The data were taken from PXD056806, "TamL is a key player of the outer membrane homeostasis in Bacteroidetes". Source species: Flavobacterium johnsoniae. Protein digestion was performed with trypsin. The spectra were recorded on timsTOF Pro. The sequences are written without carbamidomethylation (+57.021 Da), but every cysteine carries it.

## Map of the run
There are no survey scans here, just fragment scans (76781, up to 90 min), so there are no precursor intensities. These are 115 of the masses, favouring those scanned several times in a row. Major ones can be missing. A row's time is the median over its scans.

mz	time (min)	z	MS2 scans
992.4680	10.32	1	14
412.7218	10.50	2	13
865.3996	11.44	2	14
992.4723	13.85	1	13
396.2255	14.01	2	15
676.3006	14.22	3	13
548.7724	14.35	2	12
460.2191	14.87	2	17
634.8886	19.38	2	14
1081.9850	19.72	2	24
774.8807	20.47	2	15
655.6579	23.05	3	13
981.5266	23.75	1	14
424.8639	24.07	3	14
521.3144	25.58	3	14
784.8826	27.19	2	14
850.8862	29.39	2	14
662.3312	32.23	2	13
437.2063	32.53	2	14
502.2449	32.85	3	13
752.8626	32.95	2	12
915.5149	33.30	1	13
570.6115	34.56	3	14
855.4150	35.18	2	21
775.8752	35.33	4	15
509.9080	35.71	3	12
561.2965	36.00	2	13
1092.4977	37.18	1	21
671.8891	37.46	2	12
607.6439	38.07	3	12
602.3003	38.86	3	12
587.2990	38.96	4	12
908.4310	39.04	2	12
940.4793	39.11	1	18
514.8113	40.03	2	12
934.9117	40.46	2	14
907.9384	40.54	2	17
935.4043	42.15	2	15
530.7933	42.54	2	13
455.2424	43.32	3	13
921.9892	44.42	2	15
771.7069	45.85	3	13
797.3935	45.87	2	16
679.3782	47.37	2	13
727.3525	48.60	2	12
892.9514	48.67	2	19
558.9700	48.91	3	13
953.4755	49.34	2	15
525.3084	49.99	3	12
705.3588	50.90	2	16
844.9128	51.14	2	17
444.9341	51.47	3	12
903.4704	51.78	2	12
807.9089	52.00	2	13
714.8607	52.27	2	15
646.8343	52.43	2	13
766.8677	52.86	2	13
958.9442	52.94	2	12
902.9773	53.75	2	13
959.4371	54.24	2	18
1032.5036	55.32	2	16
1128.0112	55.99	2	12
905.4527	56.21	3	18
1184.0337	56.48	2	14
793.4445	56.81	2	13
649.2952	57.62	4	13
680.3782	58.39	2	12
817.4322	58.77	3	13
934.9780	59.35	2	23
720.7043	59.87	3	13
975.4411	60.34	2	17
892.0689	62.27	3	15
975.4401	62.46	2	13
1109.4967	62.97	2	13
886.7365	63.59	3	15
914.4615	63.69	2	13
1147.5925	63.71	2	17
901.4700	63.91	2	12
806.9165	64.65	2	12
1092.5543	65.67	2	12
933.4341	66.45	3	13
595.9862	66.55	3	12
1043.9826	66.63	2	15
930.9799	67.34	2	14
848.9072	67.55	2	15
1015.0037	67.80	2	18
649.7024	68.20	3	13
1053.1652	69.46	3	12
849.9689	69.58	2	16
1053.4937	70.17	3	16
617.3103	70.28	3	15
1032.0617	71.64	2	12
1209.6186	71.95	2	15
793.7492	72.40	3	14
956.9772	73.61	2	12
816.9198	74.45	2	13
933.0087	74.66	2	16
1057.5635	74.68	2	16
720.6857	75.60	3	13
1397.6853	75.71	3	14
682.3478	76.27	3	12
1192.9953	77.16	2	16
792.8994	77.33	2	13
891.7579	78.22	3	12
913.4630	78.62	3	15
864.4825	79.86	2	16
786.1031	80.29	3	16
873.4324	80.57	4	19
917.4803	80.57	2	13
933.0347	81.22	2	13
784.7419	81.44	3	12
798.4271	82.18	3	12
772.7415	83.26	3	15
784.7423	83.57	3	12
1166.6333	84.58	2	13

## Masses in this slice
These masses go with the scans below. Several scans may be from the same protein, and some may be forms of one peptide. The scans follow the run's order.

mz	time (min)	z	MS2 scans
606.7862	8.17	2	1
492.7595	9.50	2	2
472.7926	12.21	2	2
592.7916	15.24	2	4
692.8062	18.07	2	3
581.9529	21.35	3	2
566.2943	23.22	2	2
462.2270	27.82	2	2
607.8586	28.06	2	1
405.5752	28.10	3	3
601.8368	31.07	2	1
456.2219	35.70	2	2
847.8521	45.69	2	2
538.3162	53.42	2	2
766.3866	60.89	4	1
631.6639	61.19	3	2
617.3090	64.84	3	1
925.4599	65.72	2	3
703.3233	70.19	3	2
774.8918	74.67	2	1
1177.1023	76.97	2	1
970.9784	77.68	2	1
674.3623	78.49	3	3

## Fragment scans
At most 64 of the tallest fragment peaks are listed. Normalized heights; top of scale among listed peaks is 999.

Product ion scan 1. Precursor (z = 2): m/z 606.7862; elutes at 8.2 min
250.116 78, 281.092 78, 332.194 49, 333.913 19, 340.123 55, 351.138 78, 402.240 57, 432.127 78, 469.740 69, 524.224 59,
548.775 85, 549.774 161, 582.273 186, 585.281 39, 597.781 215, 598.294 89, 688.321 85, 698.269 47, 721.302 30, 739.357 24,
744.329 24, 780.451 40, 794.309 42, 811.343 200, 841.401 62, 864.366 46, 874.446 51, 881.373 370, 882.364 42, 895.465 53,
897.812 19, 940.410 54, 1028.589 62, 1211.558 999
Ranking:
1. IFAEHGM[Oxidation]TYK: 0.60
Annotation: 332.194 = b3, 597.781 = parent-H2O++, 598.294 = b5, 864.366 = y7-NH3, 881.373 = y7

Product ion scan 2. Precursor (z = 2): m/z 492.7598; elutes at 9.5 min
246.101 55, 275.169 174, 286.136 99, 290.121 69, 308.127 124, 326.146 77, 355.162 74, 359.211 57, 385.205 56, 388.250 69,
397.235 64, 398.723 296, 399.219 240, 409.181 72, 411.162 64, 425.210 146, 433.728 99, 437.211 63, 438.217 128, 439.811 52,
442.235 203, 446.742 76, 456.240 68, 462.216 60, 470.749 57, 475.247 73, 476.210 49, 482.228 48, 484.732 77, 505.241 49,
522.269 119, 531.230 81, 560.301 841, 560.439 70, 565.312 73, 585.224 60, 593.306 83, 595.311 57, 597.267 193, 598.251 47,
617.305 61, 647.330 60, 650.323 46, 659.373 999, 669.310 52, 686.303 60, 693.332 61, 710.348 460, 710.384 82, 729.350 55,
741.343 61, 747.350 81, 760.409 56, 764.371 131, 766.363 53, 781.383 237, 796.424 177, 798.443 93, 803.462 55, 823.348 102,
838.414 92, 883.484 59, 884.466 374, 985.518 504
Ranking:
1. TSHVGDLAGK: 0.99
Annotation: 275.169 = y3, 326.146 = b3, 385.205 = internal-VGDL, 388.250 = y4, 398.723 = y8++, 409.181 = internal-HVGD, 425.210 = b4, 433.728 = y9-NH3++, 442.235 = y9++, 482.228 = b5, 560.301 = y6, 597.267 = b6, 659.373 = y7, 710.348 = b7, 781.383 = b8, 796.424 = y8, 838.414 = b9

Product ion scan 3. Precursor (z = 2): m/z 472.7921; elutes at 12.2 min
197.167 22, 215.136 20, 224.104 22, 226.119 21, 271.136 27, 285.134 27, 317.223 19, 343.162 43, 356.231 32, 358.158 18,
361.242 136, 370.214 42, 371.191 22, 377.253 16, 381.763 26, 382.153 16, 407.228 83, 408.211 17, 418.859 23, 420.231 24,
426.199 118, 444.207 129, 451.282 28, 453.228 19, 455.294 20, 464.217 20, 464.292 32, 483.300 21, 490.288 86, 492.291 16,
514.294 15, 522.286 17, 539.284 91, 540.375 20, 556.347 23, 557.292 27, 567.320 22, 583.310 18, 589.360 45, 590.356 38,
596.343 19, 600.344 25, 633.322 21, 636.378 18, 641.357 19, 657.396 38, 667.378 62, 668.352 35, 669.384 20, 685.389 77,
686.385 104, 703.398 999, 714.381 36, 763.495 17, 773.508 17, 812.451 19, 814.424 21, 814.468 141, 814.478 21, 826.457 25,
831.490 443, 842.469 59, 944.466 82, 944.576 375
Ranking:
1. IKNVETIK: 0.99
Annotation: 343.162 = internal-NVE, 356.231 = b3, 361.242 = y3, 444.207 = internal-NVET, 455.294 = b4, 490.288 = y4, 567.320 = b5-NH3, 589.360 = y5, 657.396 = a6, 667.378 = b6-H2O, 668.352 = b6-NH3, 685.389 = b6, 686.385 = y6-NH3, 703.398 = y6, 814.468 = y7-NH3, 831.490 = y7, 944.576 = parent

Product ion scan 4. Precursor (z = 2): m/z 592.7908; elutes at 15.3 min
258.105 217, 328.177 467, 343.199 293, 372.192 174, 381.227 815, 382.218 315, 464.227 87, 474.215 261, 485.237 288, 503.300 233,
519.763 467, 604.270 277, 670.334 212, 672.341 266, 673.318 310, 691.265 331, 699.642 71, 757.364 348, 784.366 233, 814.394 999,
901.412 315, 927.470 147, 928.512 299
Ranking:
1. AGEIGSSAMPHK: 0.99
Annotation: 258.105 = b3, 381.227 = y3, 519.763 = y10-H2O++, 670.334 = y6, 673.318 = b8, 757.364 = y7, 814.394 = y8, 901.412 = b10, 927.470 = y9

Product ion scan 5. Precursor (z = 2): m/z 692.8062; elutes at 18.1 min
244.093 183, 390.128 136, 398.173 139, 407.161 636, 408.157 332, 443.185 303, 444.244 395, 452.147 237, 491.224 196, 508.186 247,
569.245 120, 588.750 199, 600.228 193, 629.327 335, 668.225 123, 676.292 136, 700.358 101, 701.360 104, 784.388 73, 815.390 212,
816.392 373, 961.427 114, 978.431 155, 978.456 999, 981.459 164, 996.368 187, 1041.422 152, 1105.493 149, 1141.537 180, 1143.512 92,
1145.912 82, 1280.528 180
Ranking:
1. NEYYDAGQAPEK: 0.95
Annotation: 244.093 = b2, 390.128 = b3-NH3, 407.161 = b3, 444.244 = y4, 629.327 = y6, 668.225 = b5-NH3, 700.358 = y7, 815.390 = y8, 961.427 = y9-NH3, 978.456 = y9, 1141.537 = y10

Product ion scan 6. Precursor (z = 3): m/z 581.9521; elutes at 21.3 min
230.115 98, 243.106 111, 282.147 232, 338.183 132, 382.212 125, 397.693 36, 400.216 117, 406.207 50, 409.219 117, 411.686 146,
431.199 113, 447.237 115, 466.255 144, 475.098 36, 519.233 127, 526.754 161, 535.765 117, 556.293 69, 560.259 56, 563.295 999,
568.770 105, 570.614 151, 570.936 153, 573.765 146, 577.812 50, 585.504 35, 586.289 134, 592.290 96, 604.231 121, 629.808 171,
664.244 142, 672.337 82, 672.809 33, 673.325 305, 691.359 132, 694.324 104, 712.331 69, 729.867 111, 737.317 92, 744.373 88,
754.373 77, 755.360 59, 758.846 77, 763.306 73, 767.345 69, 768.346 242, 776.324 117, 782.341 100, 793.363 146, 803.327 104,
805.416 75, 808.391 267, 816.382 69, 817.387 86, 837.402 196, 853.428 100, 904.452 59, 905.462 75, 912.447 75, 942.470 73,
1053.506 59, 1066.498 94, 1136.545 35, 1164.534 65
Ranking:
1. AGTGLSSHEVNQPGAYR: 0.99
Annotation: 230.115 = b3, 282.147 = y5++, 338.183 = y2, 382.212 = b5-H2O, 400.216 = b5, 409.219 = y3, 411.686 = b9-H2O++, 563.295 = y5, 672.809 = y12++, 691.359 = y6, 808.391 = y15++, 904.452 = y8, 1053.506 = b11, 1164.534 = b12-NH3

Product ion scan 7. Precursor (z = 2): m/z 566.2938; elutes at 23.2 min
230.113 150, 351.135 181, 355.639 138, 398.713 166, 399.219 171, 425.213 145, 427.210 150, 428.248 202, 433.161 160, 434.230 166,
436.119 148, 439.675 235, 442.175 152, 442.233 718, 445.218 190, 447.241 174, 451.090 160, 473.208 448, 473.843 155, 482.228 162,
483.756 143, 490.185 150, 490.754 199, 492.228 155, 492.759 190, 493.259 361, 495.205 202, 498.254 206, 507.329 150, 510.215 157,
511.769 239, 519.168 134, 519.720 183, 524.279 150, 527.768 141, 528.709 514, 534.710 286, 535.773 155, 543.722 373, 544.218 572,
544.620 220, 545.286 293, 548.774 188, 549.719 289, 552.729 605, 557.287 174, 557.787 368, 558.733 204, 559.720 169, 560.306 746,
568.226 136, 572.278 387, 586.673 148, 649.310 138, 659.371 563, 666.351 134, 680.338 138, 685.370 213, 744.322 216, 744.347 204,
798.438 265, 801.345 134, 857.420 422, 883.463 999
Compared with scan 2, this peptide measures about 147.07 Da heavier. Recurring here: that scan's y6, y7, y8++ and y9++. Moved by the same mass: scan 2's b3 to 473.208 (b4 here), b4 to 572.278 (b5 here), b6 to 744.322 (b7 here), b7 to 857.420 (b8 here).
Ranking:
1. FTSHVGDLAGK: 0.99
Annotation: 398.713 = y8++, 425.213 = internal-TSHV, 442.233 = y9++, 445.218 = a4, 473.208 = b4, 483.756 = y10-H2O++, 492.759 = y10++, 557.287 = parent-H2O++, 557.787 = parent-NH3++, 560.306 = y6, 572.278 = b5, 659.371 = y7, 744.322 = b7, 857.420 = b8, 883.463 = y9

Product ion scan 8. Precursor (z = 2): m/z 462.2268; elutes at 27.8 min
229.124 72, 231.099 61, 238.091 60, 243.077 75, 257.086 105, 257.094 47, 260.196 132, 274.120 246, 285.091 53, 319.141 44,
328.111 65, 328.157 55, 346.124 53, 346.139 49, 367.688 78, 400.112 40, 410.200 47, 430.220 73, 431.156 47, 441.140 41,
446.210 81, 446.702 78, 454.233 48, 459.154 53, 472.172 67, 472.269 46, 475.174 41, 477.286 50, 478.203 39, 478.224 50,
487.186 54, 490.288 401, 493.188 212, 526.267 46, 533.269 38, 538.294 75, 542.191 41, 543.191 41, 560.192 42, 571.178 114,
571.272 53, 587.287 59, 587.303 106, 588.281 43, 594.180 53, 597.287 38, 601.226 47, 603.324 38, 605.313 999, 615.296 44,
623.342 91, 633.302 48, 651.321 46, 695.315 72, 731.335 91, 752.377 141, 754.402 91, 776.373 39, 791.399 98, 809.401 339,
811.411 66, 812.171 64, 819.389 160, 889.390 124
Ranking:
1. NGFDTEIK: 0.99
Annotation: 231.099 = internal-TE, 260.196 = y2, 319.141 = b3, 328.111 = internal-DTE-H2O, 346.124 = internal-DTE, 367.688 = y6-H2O++, 472.269 = y4-H2O, 490.288 = y4, 493.188 = internal-FDTE, 587.303 = y5-H2O, 588.281 = y5-NH3, 605.313 = y5, 752.377 = y6, 791.399 = y7-H2O, 809.401 = y7

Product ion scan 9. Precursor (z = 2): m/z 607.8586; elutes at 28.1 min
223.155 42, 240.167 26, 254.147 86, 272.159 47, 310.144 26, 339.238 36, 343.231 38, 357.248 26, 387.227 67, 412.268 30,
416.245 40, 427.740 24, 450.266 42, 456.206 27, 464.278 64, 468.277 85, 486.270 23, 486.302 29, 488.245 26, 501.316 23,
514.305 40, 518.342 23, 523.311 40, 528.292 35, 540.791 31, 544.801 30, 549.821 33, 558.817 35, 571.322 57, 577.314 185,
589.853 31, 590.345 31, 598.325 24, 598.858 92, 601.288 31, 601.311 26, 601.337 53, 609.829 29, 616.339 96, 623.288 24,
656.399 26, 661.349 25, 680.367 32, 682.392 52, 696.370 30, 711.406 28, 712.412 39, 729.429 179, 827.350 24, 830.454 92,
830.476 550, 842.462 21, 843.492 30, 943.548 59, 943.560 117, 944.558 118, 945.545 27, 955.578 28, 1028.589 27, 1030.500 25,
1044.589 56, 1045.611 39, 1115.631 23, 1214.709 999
Ranking:
1. VATITIDRPTK: 0.99
Annotation: 254.147 = b3-H2O, 272.159 = b3, 387.227 = internal-ATIT, 468.277 = b5-H2O, 486.270 = internal-TIDR, 486.302 = b5, 501.316 = y4, 549.821 = y10-NH3++, 598.325 = y5-H2O, 598.858 = parent-H2O++, 616.339 = y5, 711.406 = y6-H2O, 712.412 = y6-NH3, 729.429 = y6, 830.476 = y7, 943.560 = y8, 944.558 = y8 13C, 1044.589 = y9, 1115.631 = y10, 1214.709 = parent

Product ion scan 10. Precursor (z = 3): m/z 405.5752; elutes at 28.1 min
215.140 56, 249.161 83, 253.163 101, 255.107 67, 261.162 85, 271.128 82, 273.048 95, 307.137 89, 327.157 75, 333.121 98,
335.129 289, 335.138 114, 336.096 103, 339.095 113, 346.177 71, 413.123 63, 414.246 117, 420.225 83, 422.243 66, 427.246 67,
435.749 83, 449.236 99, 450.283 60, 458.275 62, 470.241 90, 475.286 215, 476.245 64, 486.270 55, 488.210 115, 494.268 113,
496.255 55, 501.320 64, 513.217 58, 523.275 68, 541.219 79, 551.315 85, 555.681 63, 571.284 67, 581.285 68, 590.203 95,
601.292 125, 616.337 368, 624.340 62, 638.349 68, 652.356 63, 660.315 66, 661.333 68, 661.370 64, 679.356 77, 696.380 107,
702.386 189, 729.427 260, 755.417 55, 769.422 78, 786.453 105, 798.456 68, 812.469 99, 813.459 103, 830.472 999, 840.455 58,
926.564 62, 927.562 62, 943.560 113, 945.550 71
Same neutral mass as scan 9, at another charge and at about the same time. Recurring here: scan 9's y4, y5, y6, y7 and y8.
Ranking:
1. VATITIDRPTK: 0.99
Annotation: 427.246 = b8-NH3++, 435.749 = b8++, 475.286 = b9-H2O++, 486.270 = internal-TIDR, 501.320 = y4, 616.337 = y5, 696.380 = b7-H2O, 729.427 = y6, 812.469 = y7-H2O, 813.459 = y7-NH3, 830.472 = y7, 943.560 = y8

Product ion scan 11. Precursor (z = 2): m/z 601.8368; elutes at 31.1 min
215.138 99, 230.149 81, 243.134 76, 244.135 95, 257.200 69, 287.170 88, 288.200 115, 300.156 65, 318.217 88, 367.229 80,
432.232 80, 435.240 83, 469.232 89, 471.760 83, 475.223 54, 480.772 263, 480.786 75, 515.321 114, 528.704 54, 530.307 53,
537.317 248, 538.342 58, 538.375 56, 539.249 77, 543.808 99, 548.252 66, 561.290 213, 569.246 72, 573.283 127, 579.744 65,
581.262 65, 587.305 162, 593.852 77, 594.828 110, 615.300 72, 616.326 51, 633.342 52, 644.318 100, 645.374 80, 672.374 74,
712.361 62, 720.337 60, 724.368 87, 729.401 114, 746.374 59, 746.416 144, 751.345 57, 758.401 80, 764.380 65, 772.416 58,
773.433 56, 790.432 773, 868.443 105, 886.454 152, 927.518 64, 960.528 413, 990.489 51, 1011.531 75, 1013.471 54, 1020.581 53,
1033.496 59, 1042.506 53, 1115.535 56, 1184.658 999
Ranking:
1. ELGITKEDIGK: 0.99
Annotation: 215.138 = a2, 243.134 = b2, 300.156 = b3, 480.772 = y9++, 537.317 = y10++, 561.290 = y5, 772.416 = y7-H2O, 790.432 = y7, 868.443 = b8-H2O, 886.454 = b8, 960.528 = y9

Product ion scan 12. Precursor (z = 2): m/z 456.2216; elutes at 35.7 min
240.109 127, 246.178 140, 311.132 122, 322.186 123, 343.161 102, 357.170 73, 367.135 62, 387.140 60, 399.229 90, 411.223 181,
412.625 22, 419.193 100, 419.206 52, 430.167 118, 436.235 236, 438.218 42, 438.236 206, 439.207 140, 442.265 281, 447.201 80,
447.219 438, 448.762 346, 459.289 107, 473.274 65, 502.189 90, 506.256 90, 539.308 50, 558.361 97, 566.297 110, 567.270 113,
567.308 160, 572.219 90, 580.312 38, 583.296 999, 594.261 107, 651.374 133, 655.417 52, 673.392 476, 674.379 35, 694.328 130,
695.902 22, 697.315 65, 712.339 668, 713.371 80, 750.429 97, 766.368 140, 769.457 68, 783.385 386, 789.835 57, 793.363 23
Ranking:
1. QAEFNFR: 0.99
Annotation: 311.132 = b3-H2O, 322.186 = y2, 419.206 = y3-NH3, 436.235 = y3, 447.219 = parent-H2O++, 583.296 = y4, 694.328 = y5-H2O, 712.339 = y5, 783.385 = y6

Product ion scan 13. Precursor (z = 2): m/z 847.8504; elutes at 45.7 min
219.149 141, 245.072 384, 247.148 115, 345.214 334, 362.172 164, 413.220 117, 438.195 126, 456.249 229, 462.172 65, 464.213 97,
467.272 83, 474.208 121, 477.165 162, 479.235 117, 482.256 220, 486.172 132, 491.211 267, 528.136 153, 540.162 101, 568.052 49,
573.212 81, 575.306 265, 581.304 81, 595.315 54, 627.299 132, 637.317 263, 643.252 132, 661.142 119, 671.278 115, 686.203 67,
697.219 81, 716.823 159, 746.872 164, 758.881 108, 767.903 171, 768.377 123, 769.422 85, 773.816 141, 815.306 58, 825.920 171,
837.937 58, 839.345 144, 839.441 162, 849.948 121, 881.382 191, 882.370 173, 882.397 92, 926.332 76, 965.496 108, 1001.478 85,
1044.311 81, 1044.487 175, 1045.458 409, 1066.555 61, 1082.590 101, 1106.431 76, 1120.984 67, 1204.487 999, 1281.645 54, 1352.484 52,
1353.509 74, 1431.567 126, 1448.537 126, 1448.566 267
Ranking:
1. FVDECYEDYEPTK: 0.99
Annotation: 219.149 = a2, 247.148 = b2, 345.214 = y3, 362.172 = b3, 456.249 = y4-H2O, 491.211 = b4, 637.317 = y5, 839.345 = parent-NH3++, 881.382 = y7, 1204.487 = y9, 1448.566 = y11

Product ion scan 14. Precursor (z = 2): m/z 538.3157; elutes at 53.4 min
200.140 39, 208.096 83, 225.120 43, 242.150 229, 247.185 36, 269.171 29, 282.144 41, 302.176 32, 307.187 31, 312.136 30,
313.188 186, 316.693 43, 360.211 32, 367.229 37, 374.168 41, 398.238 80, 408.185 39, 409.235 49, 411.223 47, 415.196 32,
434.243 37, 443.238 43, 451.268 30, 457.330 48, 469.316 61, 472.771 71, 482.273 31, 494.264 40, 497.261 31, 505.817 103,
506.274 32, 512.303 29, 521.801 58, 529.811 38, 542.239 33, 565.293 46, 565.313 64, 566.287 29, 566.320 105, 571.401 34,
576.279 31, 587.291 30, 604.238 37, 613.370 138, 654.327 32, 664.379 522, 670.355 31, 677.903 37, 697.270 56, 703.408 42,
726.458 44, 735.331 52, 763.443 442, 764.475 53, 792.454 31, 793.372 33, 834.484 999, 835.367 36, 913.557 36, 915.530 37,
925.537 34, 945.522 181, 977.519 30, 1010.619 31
Ranking:
1. LQAVVNLYR: 0.99
Annotation: 242.150 = b2, 313.188 = b3, 398.238 = internal-QAVV, 409.235 = y7-NH3++, 434.243 = y3-NH3, 451.268 = y3, 565.313 = y4, 664.379 = y5, 763.443 = y6, 834.484 = y7, 945.522 = y8-NH3

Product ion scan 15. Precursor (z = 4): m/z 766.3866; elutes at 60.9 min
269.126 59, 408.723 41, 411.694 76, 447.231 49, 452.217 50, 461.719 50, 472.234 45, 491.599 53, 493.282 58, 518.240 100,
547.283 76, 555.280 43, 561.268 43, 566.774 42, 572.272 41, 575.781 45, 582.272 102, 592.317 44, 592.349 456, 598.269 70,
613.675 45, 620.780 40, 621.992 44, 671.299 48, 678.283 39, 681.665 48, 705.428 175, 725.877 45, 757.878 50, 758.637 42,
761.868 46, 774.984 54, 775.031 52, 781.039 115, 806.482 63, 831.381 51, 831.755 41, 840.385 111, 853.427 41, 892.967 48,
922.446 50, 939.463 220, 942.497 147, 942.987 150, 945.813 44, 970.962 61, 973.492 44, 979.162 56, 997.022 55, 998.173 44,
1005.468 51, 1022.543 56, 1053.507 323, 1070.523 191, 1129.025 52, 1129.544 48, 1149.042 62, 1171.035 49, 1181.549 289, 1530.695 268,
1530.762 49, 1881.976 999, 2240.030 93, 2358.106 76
Ranking:
1. AGTGLSSHEVNQPGAYRDVTDTTIVAQFK: 0.90
Annotation: 269.126 = b4-H2O, 411.694 = b9-H2O++, 493.282 = y4, 518.240 = b11-H2O++, 582.272 = b12-H2O++, 592.349 = y5, 705.428 = y6, 761.868 = parent-H2O++++, 806.482 = y7, 840.385 = b9, 892.967 = y16++, 939.463 = b10, 997.022 = y18-NH3++, 1022.543 = y9, 1053.507 = b11, 1129.025 = b22++, 1171.035 = b23-NH3++, 1181.549 = b12, 1881.976 = y17, 2240.030 = b22-NH3, 2358.106 = b23

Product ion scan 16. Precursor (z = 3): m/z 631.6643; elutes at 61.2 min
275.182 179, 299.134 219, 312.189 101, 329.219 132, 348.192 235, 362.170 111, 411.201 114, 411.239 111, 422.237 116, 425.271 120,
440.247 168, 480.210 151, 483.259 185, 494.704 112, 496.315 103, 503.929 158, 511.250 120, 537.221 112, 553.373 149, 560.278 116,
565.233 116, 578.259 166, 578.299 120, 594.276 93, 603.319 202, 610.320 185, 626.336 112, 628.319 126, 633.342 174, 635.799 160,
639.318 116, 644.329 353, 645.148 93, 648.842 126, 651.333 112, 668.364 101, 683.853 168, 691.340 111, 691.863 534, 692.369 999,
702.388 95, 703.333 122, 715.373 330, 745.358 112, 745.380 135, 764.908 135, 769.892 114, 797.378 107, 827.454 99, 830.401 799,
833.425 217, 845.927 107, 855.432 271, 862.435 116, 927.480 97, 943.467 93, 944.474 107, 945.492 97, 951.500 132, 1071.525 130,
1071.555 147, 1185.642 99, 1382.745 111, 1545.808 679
Ranking:
1. LAYYPTLQLDASATHTK: 0.90
Annotation: 312.189 = internal-PTL, 348.192 = b3, 362.170 = internal-YPT, 411.201 = internal-ATHT, 440.247 = internal-PTLQ, 483.259 = a4, 511.250 = b4, 626.336 = y6-H2O, 644.329 = y6, 668.364 = internal-PTLQLD, 691.340 = b6-H2O, 691.863 = y13++, 715.373 = y7, 830.401 = y8, 845.927 = y15-H2O++, 943.467 = y9, 944.474 = y9 13C, 1071.555 = y10, 1382.745 = y13, 1545.808 = y14

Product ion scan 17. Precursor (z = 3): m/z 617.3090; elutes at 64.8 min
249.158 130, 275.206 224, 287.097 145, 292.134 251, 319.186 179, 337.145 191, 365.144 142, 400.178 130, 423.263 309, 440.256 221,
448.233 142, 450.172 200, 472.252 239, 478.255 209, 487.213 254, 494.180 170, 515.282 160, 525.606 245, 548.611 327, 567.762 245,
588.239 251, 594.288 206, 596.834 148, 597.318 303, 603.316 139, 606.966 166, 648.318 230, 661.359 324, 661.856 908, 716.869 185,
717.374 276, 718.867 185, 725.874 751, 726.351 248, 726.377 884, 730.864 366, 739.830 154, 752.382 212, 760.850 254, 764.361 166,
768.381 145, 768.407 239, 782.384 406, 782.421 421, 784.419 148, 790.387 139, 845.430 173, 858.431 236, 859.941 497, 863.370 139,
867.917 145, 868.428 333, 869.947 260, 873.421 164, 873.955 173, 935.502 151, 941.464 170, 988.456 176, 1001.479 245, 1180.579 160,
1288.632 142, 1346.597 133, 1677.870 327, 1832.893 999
Ranking:
1. DGNLEEAVLKNEDYIK: 0.90
Annotation: 287.097 = b3, 400.178 = b4, 423.263 = y3, 487.213 = internal-KNED, 596.834 = y10++, 648.318 = b12-NH3++, 661.359 = y11++, 716.869 = y12-H2O++, 717.374 = y12-NH3++, 725.874 = y12++, 726.377 = y12++ 13C, 764.361 = y6-NH3, 782.421 = y13++, 941.464 = b9, 1677.870 = y14

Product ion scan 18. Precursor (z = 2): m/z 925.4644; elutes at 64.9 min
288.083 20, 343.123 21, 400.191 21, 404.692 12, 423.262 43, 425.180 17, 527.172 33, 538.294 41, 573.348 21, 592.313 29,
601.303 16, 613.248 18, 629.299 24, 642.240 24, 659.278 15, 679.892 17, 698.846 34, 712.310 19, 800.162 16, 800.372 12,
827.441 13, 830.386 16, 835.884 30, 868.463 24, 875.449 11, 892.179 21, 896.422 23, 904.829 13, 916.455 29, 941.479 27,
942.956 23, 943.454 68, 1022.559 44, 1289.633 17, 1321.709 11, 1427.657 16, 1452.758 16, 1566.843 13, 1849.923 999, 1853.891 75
Ranking:
1. DGNLEEAVLKNEDYIK: 0.90
Annotation: 400.191 = b4, 423.262 = y3, 538.294 = y4, 592.313 = b11++, 916.455 = parent-H2O++, 941.479 = b9, 1022.559 = y8, 1321.709 = y11, 1427.657 = b13, 1849.923 = parent

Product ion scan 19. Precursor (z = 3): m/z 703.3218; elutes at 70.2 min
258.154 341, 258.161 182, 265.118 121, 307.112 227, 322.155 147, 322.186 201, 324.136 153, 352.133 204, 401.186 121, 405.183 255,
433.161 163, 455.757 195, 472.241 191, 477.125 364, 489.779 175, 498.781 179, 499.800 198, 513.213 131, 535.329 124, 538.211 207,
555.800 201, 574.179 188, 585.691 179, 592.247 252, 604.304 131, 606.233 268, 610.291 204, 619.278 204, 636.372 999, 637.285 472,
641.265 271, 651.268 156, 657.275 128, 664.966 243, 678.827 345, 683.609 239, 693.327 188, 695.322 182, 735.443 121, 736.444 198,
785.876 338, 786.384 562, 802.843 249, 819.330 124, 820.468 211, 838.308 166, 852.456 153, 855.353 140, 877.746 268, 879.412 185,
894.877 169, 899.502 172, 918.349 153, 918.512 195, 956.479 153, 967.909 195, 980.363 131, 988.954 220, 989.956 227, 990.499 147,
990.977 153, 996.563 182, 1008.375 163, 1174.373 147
Ranking:
1. MGYWVDMDDPYVTYKPK: 0.99
Annotation: 324.136 = a3, 352.133 = b3, 535.329 = y4, 538.211 = b4, 555.800 = y9++, 604.304 = y10-H2O++, 619.278 = b5-H2O, 636.372 = y5, 637.285 = b5, 678.827 = y11++, 735.443 = y6, 785.876 = y13++, 786.384 = y13++ 13C, 980.363 = b8-H2O, 988.954 = y16++

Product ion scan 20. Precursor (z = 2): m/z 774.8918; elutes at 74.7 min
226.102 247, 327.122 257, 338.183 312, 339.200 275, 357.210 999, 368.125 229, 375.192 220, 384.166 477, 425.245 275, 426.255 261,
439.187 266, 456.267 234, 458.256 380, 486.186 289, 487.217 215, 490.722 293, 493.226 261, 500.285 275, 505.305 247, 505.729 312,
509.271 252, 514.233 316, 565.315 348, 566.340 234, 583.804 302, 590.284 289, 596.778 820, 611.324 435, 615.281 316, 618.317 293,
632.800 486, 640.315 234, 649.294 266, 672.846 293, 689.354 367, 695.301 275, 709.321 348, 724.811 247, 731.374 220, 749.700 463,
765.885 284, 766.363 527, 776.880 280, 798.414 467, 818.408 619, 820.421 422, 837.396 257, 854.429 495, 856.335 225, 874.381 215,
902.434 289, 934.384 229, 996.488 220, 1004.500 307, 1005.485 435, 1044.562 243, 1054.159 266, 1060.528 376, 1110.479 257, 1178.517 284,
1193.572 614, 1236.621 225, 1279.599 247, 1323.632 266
Ranking:
1. LGVSTSWEADIWGK: 0.99
Annotation: 339.200 = b4-H2O, 357.210 = b4, 458.256 = b5, 596.778 = y10++, 618.317 = y5, 689.354 = y6, 709.321 = y13-H2O++, 731.374 = b7, 765.885 = parent-H2O++, 766.363 = parent-NH3++, 818.408 = y7, 1279.599 = y11

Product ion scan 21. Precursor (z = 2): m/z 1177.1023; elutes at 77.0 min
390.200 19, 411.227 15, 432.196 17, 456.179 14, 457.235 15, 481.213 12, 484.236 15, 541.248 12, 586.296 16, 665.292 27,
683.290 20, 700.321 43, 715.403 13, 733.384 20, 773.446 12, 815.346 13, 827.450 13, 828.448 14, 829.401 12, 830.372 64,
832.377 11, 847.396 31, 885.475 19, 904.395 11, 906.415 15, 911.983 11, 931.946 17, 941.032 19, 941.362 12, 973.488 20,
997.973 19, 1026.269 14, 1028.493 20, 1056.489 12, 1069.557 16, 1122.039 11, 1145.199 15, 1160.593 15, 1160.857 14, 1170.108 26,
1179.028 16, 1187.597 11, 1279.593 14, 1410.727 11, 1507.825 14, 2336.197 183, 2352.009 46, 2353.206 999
Ranking:
1. QSEAGLNFPAGININTLTTTYK: 0.60
Annotation: 411.227 = y3, 456.179 = b5-NH3, 683.290 = b7-NH3, 700.321 = b7, 827.450 = y7, 828.448 = y7 13C, 830.372 = b8-NH3, 847.396 = b8, 1069.557 = y20++, 2353.206 = parent

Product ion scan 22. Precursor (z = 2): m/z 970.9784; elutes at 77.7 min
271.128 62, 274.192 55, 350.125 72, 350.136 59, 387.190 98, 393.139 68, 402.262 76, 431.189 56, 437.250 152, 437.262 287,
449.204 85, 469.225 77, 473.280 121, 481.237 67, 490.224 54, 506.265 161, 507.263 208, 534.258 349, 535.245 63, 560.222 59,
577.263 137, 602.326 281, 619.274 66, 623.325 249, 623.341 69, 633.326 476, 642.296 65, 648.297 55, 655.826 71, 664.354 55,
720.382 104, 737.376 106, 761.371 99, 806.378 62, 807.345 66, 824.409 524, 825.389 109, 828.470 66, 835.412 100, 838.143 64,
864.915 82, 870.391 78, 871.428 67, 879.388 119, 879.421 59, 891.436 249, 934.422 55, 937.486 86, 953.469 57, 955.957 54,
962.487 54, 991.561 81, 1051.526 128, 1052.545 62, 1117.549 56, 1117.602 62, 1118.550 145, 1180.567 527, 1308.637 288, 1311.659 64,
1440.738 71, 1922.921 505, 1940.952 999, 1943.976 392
Ranking:
1. AISDFVQENLSNWYVR: 0.99
Annotation: 274.192 = y2, 350.136 = internal-SDF, 387.190 = b4, 437.250 = y3, 449.204 = internal-SDFV, 506.265 = a5, 534.258 = b5, 623.325 = y4, 633.326 = b6, 737.376 = y5, 761.371 = b7, 824.409 = y6, 835.412 = y13++, 870.391 = y14-NH3++, 937.486 = y7, 1051.526 = y8, 1117.549 = b10, 1180.567 = y9, 1308.637 = y10, 1940.952 = parent

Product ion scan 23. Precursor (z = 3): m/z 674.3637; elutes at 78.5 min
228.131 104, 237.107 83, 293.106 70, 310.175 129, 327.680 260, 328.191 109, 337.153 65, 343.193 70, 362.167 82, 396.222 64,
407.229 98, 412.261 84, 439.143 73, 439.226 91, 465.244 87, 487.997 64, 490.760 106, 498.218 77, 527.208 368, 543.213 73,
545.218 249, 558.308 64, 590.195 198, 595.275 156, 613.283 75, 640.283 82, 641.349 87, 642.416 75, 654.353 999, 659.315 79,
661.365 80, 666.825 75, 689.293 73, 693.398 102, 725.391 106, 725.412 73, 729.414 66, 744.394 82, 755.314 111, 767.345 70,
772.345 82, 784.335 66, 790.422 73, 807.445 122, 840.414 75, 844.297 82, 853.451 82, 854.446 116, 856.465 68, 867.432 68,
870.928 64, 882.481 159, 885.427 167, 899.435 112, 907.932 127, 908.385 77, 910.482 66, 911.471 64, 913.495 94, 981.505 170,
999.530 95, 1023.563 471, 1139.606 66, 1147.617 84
Ranking:
1. ETENALNILLGQAPGPIDR: 0.65
2. ETENAINILLGQAPGPIDR: 0.25
Annotation for the leading candidate: 327.680 = y6++, 527.208 = b5-H2O, 545.218 = b5, 640.283 = b6-H2O, 654.353 = y6, 725.391 = y7, 755.314 = b7-NH3, 772.345 = b7, 853.451 = y8, 885.427 = b8, 910.482 = y9, 1023.563 = y10

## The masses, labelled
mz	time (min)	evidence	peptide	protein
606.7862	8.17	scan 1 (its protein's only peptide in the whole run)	IFAEHGM[Oxidation]TYK (uncertain)	Metalloprotease (A0A1M5IV71), if the peptide is right (rests on one peptide)
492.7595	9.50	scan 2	TSHVGDLAGK	ileS
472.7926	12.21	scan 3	IKNVETIK	RND efflux system, outer membrane lipoprotein, NodT family (A5FCD2)
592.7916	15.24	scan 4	AGEIGSSAMPHK	Adenylosuccinate lyase (A0A1M5JLL9)
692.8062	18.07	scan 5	NEYYDAGQAPEK	ileS
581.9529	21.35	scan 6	AGTGLSSHEVNQPGAYR	ileS
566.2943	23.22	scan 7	FTSHVGDLAGK	ileS
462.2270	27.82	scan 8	NGFDTEIK	Enoyl-CoA hydratase/isomerase (A5FLF7)
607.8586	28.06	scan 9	VATITIDRPTK	Enoyl-CoA hydratase/isomerase (A5FLF7)
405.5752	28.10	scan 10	VATITIDRPTK	Enoyl-CoA hydratase/isomerase (A5FLF7)
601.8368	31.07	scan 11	ELGITKEDIGK	ileS
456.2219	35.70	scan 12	QAEFNFR	RND efflux system, outer membrane lipoprotein, NodT family (A5FCD2)
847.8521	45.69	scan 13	FVDECYEDYEPTK	ileS
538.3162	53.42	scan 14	LQAVVNLYR	RND efflux system, outer membrane lipoprotein, NodT family (A5FCD2)
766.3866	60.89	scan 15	AGTGLSSHEVNQPGAYRDVTDTTIVAQFK	ileS
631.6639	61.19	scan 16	LAYYPTLQLDASATHTK	RND efflux system, outer membrane lipoprotein, NodT family (A5FCD2)
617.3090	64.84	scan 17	DGNLEEAVLKNEDYIK	ileS
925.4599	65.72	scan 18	DGNLEEAVLKNEDYIK	ileS
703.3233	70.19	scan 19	MGYWVDMDDPYVTYKPK	ileS
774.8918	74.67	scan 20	LGVSTSWEADIWGK	RND efflux system, outer membrane lipoprotein, NodT family (A5FCD2)
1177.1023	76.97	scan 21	QSEAGLNFPAGININTLTTTYK (uncertain)	RND efflux system, outer membrane lipoprotein, NodT family (A5FCD2), if the peptide is right
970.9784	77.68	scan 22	AISDFVQENLSNWYVR	ileS
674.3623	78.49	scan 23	ETENALNILLGQAPGPIDR (I or L uncertain)	RND efflux system, outer membrane lipoprotein, NodT family (A5FCD2)

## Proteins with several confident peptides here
- Scans 2, 5, 6, 7, 11, 13, 15, 17, 18, 19 and 22: 10 peptides of Isoleucine--tRNA ligase (ileS, A5FM29). These scans cover residues 101-111, 140-156, 187-215, 402-412, 416-427, 782-794, 798-813 and 1085-1100 of its 1133 residues.
- Scans 3, 12, 14, 16, 20 and 23: 6 peptides of RND efflux system, outer membrane lipoprotein, NodT family (Fjoh_4130, A5FCD2). These scans cover residues 97-113, 136-149, 204-211, 247-265, 294-300 and 453-461 of its 468 residues. Scan 21 may belong here too.
- Scans 8, 9 and 10: 2 peptides of Enoyl-CoA hydratase/isomerase (Fjoh_0936, A5FLF7). These scans cover residues 14-24 and 224-231 of its 260 residues.